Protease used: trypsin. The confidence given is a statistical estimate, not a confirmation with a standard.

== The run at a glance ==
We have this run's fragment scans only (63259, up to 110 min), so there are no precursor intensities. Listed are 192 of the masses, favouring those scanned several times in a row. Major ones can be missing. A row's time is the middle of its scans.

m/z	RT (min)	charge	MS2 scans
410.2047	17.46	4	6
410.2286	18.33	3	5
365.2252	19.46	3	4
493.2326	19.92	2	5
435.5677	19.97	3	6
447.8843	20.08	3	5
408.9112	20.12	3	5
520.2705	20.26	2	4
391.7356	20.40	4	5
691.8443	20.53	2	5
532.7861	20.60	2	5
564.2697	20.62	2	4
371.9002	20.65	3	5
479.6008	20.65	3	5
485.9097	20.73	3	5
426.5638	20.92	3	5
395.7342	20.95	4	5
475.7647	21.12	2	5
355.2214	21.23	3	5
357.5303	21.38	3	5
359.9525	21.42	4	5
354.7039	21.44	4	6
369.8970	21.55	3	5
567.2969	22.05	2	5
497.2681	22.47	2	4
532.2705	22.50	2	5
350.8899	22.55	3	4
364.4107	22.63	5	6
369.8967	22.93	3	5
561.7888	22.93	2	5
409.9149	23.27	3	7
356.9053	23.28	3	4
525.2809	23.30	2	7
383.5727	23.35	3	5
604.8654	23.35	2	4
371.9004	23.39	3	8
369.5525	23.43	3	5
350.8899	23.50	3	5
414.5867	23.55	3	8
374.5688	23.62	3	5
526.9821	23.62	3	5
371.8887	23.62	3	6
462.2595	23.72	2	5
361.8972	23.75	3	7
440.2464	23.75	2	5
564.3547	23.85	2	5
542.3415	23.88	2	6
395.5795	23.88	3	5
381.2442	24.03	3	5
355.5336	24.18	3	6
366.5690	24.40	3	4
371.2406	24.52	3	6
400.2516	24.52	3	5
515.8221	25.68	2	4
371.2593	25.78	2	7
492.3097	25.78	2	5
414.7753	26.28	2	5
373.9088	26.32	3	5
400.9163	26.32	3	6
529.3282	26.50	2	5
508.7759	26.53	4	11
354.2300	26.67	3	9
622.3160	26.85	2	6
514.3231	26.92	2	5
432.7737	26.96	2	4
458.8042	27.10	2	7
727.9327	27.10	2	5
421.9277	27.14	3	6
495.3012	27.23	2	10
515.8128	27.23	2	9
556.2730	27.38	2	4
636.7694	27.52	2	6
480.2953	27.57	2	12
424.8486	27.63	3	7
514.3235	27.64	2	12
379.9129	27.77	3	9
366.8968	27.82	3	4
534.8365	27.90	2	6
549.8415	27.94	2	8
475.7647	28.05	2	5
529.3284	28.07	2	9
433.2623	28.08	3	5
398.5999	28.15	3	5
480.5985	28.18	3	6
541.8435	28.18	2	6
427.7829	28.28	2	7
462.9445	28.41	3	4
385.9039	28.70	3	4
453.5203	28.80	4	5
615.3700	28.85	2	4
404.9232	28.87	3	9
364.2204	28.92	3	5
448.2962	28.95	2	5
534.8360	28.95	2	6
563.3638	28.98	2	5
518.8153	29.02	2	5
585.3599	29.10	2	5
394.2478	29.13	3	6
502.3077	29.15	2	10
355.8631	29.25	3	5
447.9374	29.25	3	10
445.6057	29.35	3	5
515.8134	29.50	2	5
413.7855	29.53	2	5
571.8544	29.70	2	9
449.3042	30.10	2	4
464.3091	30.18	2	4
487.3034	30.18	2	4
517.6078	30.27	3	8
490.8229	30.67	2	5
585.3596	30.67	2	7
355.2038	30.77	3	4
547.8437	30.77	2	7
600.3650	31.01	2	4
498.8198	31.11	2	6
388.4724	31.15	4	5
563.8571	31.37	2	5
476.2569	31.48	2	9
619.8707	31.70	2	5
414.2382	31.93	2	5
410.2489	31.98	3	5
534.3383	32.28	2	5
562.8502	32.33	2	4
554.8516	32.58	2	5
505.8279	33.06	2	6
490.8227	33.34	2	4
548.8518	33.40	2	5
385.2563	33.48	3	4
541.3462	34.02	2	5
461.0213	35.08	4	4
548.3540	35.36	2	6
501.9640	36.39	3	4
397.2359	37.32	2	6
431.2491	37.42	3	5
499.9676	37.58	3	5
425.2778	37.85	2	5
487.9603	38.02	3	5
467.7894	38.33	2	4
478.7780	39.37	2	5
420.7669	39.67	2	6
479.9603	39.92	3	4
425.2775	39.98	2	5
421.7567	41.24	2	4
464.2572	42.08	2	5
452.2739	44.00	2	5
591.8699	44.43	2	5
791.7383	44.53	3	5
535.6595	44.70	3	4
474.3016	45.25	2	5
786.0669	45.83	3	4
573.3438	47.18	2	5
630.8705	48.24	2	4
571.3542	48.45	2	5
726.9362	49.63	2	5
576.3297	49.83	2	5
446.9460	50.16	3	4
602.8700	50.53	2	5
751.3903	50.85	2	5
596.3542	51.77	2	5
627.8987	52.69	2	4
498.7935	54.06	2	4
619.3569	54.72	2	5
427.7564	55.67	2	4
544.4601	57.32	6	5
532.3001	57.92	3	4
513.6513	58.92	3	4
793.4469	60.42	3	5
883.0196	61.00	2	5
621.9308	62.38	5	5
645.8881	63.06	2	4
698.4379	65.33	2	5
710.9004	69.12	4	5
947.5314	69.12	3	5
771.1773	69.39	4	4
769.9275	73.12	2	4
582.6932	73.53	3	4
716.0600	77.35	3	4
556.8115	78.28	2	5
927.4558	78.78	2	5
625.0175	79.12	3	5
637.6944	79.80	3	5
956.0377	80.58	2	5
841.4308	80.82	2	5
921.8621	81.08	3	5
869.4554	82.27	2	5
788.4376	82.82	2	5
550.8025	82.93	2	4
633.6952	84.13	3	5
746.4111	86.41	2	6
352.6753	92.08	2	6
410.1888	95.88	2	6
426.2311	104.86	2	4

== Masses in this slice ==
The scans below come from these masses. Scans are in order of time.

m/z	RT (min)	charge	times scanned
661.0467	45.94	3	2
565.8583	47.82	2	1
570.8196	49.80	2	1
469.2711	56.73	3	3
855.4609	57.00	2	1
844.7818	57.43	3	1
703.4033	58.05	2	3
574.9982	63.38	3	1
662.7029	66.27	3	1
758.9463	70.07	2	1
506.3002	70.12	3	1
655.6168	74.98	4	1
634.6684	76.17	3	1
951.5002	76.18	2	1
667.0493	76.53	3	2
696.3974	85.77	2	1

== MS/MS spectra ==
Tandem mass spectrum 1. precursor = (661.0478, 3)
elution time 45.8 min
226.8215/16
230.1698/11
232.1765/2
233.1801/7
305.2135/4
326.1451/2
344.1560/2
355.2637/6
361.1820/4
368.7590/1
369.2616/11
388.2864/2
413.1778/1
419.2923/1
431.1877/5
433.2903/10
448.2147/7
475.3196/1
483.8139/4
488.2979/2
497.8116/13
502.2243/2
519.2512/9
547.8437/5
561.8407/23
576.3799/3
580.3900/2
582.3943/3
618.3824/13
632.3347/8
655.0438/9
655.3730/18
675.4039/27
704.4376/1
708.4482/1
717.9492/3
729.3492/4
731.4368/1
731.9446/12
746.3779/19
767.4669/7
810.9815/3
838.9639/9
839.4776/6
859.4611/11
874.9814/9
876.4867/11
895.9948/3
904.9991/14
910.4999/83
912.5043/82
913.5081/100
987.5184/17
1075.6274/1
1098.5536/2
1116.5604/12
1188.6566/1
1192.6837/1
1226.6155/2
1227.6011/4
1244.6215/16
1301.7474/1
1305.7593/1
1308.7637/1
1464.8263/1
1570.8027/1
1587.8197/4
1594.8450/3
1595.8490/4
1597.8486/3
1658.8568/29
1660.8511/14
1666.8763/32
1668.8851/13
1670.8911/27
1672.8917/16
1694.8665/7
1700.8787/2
Interpretation: (tmtpro)-K(tmtpro)QEQINLASGER - 99%
Annotation:
y3 361.18
y4 448.21
y5 519.25
y6 632.33
y7 746.38
y8 859.46
y9 987.52
y10 1116.56
y11 1244.62
b1^2 369.26
b2^2 433.29
b3^2 497.81
b4^2 561.84
b5^2 618.38
b6^2 675.40
b7^2 731.94
b8^2 767.47
b9^2 810.98
y3-NH3 344.16
y4-NH3 431.19
y5-NH3 502.22
y7-NH3 729.35
y10-H2O 1098.55
y11-H2O 1226.62
y11-NH3 1227.60
p-H2O^3 655.04
p-NH3^3 655.37
whole tag 305.21

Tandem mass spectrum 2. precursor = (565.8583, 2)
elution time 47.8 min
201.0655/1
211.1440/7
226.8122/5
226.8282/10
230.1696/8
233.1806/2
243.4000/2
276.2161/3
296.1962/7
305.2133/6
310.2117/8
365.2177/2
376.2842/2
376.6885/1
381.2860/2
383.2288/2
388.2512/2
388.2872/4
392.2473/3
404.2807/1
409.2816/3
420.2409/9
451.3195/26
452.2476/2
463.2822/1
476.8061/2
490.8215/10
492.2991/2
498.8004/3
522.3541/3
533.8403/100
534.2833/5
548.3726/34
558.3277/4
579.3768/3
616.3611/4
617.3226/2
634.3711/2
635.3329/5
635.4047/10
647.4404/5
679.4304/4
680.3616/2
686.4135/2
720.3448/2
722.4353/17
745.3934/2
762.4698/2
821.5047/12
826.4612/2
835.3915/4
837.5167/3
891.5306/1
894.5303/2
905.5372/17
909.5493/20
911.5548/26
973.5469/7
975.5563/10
Interpretation: IPVVSSPK(tmtpro) - 99%
Annotation:
y1 451.32
y2 548.37
y3 635.40
y4 722.44
y5 821.50
b2 211.14
b3 310.21
b4 409.28
a4 381.29
int. PVV 296.20
int. PVVS 383.23
whole tag 305.21

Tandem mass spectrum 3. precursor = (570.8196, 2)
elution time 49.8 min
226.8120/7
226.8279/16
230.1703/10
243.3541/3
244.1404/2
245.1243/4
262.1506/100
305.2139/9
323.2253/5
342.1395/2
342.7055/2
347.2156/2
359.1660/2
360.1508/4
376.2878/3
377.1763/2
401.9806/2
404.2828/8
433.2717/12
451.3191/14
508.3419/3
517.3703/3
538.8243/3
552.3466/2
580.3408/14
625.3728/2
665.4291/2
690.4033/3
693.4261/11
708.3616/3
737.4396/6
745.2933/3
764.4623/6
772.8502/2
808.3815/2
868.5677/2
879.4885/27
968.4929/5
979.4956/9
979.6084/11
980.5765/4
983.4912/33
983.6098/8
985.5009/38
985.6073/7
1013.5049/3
Interpretation: (tmtpro)-QFLADSR - 95%
Annotation:
y2 262.15
y3 377.18
y6 708.36
b1 433.27
b2 580.34
b3 693.43
b4 764.46
b5 879.49
y2-H2O 244.14
y2-NH3 245.12
y3-H2O 359.17
y3-NH3 360.15
a2 552.35
a3 665.43
whole tag 305.21

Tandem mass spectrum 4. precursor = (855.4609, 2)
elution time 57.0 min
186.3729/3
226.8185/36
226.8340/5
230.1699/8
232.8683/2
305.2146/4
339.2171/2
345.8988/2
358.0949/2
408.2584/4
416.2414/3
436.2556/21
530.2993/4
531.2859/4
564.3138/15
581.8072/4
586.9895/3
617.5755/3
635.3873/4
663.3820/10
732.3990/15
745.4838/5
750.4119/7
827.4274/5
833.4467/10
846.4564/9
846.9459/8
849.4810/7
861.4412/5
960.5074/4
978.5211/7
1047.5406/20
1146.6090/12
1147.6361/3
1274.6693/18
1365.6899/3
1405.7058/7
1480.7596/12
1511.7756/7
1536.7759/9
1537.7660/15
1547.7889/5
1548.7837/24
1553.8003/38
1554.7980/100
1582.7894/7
Interpretation: (tmtpro)-MQVSVETTQGLGR - 99%
Annotation:
y5 530.30
y7 732.40
y8 861.44
y9 960.51
y10 1047.54
y11 1146.61
y12 1274.67
b1 436.26
b2 564.31
b3 663.38
b4 750.41
b5 849.48
b6 978.52
b10 1365.69
a1 408.26
a3 635.39
p-H2O^2 846.46
p-NH3^2 846.95
whole tag 305.21

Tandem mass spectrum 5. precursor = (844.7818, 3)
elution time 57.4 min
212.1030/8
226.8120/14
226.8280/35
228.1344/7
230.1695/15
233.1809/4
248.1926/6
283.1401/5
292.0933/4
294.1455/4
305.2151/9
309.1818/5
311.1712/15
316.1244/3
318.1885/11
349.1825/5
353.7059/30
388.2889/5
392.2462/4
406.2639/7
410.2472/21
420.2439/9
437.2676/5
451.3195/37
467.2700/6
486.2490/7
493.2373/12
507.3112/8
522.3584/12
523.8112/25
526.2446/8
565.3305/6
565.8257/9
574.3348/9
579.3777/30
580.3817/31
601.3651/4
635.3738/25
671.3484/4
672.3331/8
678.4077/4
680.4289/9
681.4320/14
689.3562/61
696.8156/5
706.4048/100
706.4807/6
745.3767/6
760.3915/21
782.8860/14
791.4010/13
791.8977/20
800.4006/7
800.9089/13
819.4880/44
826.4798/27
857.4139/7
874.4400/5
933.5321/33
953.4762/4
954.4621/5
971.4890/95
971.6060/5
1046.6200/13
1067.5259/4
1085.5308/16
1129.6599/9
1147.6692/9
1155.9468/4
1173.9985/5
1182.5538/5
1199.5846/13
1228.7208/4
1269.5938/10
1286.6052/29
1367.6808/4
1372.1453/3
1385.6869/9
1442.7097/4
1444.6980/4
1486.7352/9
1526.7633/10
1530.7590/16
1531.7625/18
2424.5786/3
Interpretation: (tmtpro)-TTQAINLTVSNNPNAPVGSSSR - 99%
Annotation:
y3 349.18
y5 493.24
y7 689.36
y8 760.39
y9 874.44
y10 971.49
y10^2 486.25
y11 1085.53
y12 1199.58
y13 1286.61
y14 1385.69
y15 1486.74
y16^2 800.40
y17^2 857.41
b1 406.26
b2 507.31
b3 635.37
b4 706.40
b5 819.49
b6 933.53
b7 1046.62
b8 1147.67
y7-H2O 671.35
y7-NH3 672.33
y10-H2O 953.48
y10-NH3 954.46
y11-H2O 1067.53
y12-NH3 1182.55
y13-NH3 1269.59
y14-H2O 1367.68
y16-H2O^2 791.40
y16-NH3^2 791.90
b8-H2O 1129.66
b9-H2O 1228.72
a4 678.41
int. NP 212.10
int. IN 228.13
int. PNA 283.14
int. SNN 316.12
whole tag 305.22

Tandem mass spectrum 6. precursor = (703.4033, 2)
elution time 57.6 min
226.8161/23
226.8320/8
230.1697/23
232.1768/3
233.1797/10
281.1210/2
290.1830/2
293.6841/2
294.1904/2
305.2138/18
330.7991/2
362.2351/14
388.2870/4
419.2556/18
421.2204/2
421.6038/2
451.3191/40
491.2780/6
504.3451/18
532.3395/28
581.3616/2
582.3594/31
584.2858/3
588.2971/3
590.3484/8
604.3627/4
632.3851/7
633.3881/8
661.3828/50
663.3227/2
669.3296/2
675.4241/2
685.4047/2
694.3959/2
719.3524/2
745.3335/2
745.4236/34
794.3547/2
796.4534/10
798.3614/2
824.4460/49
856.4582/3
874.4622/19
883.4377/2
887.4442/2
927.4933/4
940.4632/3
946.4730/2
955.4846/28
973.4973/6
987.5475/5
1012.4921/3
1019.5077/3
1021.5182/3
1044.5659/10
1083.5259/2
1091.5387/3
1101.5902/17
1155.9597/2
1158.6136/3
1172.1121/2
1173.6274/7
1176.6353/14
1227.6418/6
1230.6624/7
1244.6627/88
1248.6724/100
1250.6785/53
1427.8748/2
Interpretation: (tmtpro)-GGIEYMK(tmtpro) - 99%
Annotation:
y1 451.32
y2 582.36
y3 745.42
y4 874.46
y5 987.55
y6 1044.57
b1 362.24
b2 419.26
b3 532.34
b4 661.38
b5 824.45
b6 955.48
y4-H2O 856.46
a3 504.35
a4 633.39
a5 796.45
a6 927.49
p-H2O^2 694.40
whole tag 305.21

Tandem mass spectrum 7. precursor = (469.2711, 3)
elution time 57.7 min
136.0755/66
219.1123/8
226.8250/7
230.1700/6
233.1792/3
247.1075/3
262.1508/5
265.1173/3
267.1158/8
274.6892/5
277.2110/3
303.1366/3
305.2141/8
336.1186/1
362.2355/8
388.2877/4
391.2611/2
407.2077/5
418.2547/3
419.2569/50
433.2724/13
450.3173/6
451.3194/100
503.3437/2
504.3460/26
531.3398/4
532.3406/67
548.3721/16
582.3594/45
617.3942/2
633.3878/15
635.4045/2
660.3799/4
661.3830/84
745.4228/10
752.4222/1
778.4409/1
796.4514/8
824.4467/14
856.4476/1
Same neutral mass as scan 6, at another charge and at about the same time. The peaks in common include that scan's b1, b2, b3, b4, b5, y1, y2 and y3.
Interpretation: (tmtpro)-GGIEYMK(tmtpro) - 99%
Annotation:
y1 451.32
y2 582.36
y3 745.42
b1 362.24
b2 419.26
b3 532.34
b4 661.38
b5 824.45
y4-H2O 856.45
a2 391.26
a3 504.35
a4 633.39
a5 796.45
imm(Y) 136.08
whole tag 305.21

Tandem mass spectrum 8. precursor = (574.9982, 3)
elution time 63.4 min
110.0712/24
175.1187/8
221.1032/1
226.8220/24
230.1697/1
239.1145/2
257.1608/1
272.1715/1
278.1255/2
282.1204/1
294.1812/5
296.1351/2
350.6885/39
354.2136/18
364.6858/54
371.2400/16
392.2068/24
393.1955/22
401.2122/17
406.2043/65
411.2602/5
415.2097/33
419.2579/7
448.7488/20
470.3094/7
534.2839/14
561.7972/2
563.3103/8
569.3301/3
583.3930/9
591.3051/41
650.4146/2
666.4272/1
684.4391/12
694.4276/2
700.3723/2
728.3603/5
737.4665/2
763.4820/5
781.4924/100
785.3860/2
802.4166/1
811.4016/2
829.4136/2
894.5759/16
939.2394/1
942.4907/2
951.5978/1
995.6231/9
Interpretation: (tmtpro)-NN(deam)GHTLPTLVPVR - 99%
Annotation:
y1 175.12
y3 371.24
y4 470.31
y5 583.39
y6 684.44
y7 781.49
y8 894.58
y9 995.62
b1 419.26
b2 534.28
b3 591.31
b4 728.36
b4^2 364.69
b5 829.41
b5^2 415.21
b6 942.49
y2-NH3 257.16
y3-NH3 354.21
y6-H2O 666.43
y7-H2O 763.48
b5-H2O 811.40
b5-H2O^2 406.20
b8-H2O^2 561.80
a3 563.31
a4 700.37
int. HT-H2O 221.10
int. HT 239.11
int. GHT-H2O 278.13
int. GHT 296.14
int. PTLV 411.26
imm(H) 110.07

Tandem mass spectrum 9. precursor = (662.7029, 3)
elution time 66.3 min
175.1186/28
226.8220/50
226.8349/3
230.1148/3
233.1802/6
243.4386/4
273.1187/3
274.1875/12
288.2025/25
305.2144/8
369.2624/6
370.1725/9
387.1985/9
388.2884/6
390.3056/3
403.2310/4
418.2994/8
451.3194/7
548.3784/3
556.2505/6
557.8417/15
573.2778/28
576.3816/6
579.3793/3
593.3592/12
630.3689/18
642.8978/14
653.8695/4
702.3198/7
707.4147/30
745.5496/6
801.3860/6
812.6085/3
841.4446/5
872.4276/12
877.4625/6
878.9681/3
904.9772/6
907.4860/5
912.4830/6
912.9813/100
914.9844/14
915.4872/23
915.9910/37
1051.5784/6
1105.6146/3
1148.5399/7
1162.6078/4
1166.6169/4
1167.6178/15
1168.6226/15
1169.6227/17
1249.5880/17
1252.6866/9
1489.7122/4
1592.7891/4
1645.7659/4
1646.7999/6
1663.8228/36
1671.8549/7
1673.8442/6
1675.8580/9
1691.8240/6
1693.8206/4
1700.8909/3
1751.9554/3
Interpretation: (tmtpro)-K(tmtpro)TFEAVEWPDR - 99%
Annotation:
y1 175.12
y3 387.20
y4 573.28
y5 702.32
y6 801.39
y7 872.43
y9 1148.54
y10 1249.59
b1^2 369.26
b4^2 557.84
b5^2 593.36
b6^2 642.90
b7^2 707.41
y2-NH3 273.12
y3-NH3 370.17
y4-NH3 556.25
whole tag 305.21

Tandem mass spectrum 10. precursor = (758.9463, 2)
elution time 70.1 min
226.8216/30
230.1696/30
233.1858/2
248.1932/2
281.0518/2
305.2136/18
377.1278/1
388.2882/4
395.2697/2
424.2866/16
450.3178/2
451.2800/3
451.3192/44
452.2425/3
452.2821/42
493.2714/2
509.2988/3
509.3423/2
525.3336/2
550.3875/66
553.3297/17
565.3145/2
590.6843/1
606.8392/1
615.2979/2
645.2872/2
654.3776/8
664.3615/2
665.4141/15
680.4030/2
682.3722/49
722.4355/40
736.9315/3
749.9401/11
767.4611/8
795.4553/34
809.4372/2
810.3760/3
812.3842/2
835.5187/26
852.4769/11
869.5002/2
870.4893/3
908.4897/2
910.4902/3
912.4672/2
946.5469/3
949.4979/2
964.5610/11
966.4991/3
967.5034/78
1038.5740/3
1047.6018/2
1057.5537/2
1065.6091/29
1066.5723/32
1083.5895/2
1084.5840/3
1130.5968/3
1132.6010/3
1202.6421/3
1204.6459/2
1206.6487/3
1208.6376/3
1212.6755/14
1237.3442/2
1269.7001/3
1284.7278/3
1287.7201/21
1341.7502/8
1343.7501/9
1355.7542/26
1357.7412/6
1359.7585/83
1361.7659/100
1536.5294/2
Interpretation: (tmtpro)-FTELGDVK(tmtpro) - 99%
Annotation:
y1 451.32
y2 550.39
y3 665.41
y4 722.44
y5 835.52
y6 964.56
y7 1065.61
b1 452.28
b2 553.33
b3 682.37
b4 795.46
b5 852.48
b6 967.50
b7 1066.57
y6-H2O 946.55
y7-H2O 1047.60
b3-H2O 664.36
b6-H2O 949.50
a1 424.29
a2 525.33
a3 654.38
a4 767.46
a7 1038.57
p-H2O^2 749.94
whole tag 305.21

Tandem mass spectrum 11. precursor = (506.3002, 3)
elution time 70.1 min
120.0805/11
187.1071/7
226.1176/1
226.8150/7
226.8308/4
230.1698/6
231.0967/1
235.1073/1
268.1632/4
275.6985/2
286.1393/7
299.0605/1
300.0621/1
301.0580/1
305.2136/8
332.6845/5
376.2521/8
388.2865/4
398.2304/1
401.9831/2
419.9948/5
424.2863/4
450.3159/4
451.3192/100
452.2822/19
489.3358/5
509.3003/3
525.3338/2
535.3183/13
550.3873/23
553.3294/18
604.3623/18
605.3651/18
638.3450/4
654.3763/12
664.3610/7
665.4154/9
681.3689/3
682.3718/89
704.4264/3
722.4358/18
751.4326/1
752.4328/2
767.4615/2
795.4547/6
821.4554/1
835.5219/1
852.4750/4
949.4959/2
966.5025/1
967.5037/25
The same neutral mass as scan 10, in a different charge state and at about the same time. Recurring here: that scan's b4, b5, b6, y1, y2, y3, y4 and y5.
Interpretation: (tmtpro)-FTELGDVK(tmtpro) - 99%
Annotation:
y1 451.32
y2 550.39
y2^2 275.70
y3 665.42
y4 722.44
y5 835.52
b1 452.28
b2 553.33
b3 682.37
b4 795.45
b5 852.48
b6 967.50
y4-H2O 704.43
b2-H2O 535.32
b3-H2O 664.36
b6-H2O 949.50
a1 424.29
a2 525.33
a3 654.38
a4 767.46
int. TE 231.10
int. LGD 286.14
imm(F) 120.08
whole tag 305.21

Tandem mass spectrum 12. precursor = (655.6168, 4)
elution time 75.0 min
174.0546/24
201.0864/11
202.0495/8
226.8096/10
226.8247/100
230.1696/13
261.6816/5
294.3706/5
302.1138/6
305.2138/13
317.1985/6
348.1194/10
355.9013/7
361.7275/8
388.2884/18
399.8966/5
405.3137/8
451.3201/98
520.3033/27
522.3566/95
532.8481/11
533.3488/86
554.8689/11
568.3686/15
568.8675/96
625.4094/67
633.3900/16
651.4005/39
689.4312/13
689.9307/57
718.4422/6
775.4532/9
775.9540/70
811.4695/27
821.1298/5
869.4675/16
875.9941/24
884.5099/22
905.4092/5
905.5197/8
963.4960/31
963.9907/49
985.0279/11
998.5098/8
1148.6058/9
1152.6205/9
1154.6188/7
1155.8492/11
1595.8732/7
Interpretation: (tmtpro)-GSALK(tmtpro)ALEGDAEW(diox)EAK(tmtpro) - 90%
Annotation:
y1 451.32
y2 522.36
y2^2 261.68
y3 651.40
y4 869.47
y5 998.51
b3 520.30
b4 633.39
b5^2 533.35
b6^2 568.87
b7^2 625.41
b8^2 689.93
b9^2 718.44
b10^2 775.95
b11^2 811.47
b12^2 875.99
b13^2 985.03
y3-H2O^2 317.20
int. AE 201.09
int. EW(diox) 348.12
whole tag 305.21

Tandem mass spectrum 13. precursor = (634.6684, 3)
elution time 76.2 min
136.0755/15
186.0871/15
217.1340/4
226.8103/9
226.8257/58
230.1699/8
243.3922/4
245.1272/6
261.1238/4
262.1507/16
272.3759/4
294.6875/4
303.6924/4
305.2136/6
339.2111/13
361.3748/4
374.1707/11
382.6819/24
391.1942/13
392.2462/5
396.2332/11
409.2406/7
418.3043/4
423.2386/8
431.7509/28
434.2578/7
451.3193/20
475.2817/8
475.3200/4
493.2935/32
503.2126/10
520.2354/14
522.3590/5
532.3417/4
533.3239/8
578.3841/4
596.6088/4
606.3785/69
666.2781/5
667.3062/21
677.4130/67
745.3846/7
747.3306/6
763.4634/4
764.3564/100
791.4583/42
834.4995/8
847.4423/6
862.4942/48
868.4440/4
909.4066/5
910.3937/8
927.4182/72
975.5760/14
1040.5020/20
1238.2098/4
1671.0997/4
Interpretation: (tmtpro)-STIANAIYPFEESR - 99%
Annotation:
y2 262.15
y3 391.19
y4 520.24
y5 667.31
y6 764.36
y6^2 382.68
y7 927.42
y8 1040.50
b1 392.25
b2 493.29
b3 606.38
b4 677.41
b5 791.46
b6 862.49
b7 975.58
y2-NH3 245.13
y3-NH3 374.17
y4-NH3 503.21
y6-NH3 747.33
y7-H2O 909.41
y7-NH3 910.39
b2-H2O 475.28
a3 578.38
a5 763.46
a6 834.50
int. AN 186.09
int. YP 261.12
imm(Y) 136.08
whole tag 305.21

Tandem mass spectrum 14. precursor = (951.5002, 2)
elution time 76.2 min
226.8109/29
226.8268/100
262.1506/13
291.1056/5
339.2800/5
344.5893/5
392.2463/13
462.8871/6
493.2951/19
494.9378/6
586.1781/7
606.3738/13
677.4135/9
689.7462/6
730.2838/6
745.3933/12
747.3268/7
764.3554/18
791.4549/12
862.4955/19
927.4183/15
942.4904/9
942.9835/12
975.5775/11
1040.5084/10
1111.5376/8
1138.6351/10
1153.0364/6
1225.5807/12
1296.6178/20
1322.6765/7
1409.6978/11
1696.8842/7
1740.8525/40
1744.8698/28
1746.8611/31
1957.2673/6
The same neutral mass as scan 13, in a different charge state and at about the same time. The peaks in common include that scan's b4, b5, b6, b7, y2, y6, y7 and y8.
Interpretation: (tmtpro)-STIANAIYPFEESR - 99%
Annotation:
y2 262.15
y6 764.36
y7 927.42
y8 1040.51
y9 1111.54
y10 1225.58
y11 1296.62
y12 1409.70
b1 392.25
b2 493.30
b3 606.37
b4 677.41
b5 791.45
b6 862.50
b7 975.58
b8 1138.64
y6-NH3 747.33
p-H2O^2 942.49
p-NH3^2 942.98

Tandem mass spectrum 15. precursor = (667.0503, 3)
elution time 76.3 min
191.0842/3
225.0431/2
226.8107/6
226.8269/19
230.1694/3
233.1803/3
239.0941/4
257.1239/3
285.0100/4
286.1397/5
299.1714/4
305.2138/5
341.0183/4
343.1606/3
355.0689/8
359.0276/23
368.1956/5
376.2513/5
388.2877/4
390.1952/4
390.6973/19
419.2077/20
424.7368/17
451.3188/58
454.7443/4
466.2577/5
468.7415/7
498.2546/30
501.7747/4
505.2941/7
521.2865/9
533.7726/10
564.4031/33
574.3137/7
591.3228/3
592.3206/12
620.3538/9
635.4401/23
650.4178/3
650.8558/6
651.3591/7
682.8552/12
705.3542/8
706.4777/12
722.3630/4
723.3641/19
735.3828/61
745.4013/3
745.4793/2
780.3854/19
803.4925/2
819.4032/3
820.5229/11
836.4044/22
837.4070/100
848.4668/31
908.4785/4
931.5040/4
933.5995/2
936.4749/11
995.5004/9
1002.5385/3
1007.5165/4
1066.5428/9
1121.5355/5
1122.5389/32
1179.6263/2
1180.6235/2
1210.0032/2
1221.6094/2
Interpretation: (tmtpro)-EEDFAVLAANALK(tmtpro) - 50% or (tmtpro)-EEDFAVALANALK(tmtpro) - 10% or none of these - 40%
Annotation, taking the likeliest candidate:
y1 451.32
y2 564.40
y3 635.44
y5 820.52
b6 995.50
b8 1179.63
y5-NH3 803.49
whole tag 305.21
b8 13C 1180.62

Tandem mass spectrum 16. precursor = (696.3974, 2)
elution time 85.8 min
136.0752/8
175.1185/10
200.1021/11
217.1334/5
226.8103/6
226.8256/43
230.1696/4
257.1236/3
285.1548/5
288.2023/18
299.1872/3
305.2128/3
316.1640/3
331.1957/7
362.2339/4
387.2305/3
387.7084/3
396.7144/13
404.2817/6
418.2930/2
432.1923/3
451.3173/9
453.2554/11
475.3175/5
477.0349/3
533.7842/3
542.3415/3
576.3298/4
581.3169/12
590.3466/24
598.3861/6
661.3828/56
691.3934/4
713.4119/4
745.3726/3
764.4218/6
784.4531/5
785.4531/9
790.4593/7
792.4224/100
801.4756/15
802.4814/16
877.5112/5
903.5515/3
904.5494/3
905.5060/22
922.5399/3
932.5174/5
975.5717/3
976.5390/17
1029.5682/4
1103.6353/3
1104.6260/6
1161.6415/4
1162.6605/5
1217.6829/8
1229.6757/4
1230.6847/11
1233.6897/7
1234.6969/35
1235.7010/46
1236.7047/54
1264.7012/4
Interpretation: (tmtpro)-VADAMLAQGVI - 99%
Annotation:
b1 404.28
b2 475.32
b3 590.35
b4 661.38
b5 792.42
b6 905.51
b7 976.54
a6 877.51
int. AQG 257.12
int. QGV 285.15
whole tag 305.21

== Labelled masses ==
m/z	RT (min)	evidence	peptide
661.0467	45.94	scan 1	(tmtpro)-K(tmtpro)QEQINLASGER
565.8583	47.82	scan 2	IPVVSSPK(tmtpro)
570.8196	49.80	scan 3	(tmtpro)-QFLADSR
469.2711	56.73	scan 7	(tmtpro)-GGIEYMK(tmtpro)
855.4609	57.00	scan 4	(tmtpro)-MQVSVETTQGLGR
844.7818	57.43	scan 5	(tmtpro)-TTQAINLTVSNNPNAPVGSSSR
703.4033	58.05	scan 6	(tmtpro)-GGIEYMK(tmtpro)
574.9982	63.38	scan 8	(tmtpro)-NN(deam)GHTLPTLVPVR
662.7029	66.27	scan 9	(tmtpro)-K(tmtpro)TFEAVEWPDR
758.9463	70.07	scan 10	(tmtpro)-FTELGDVK(tmtpro)
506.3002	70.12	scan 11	(tmtpro)-FTELGDVK(tmtpro)
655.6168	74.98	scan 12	(tmtpro)-GSALK(tmtpro)ALEGDAEW(diox)EAK(tmtpro)
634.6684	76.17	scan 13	(tmtpro)-STIANAIYPFEESR
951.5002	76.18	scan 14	(tmtpro)-STIANAIYPFEESR
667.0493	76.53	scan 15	(tmtpro)-EEDFAVLAANALK(tmtpro) (uncertain)
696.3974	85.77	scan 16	(tmtpro)-VADAMLAQGVI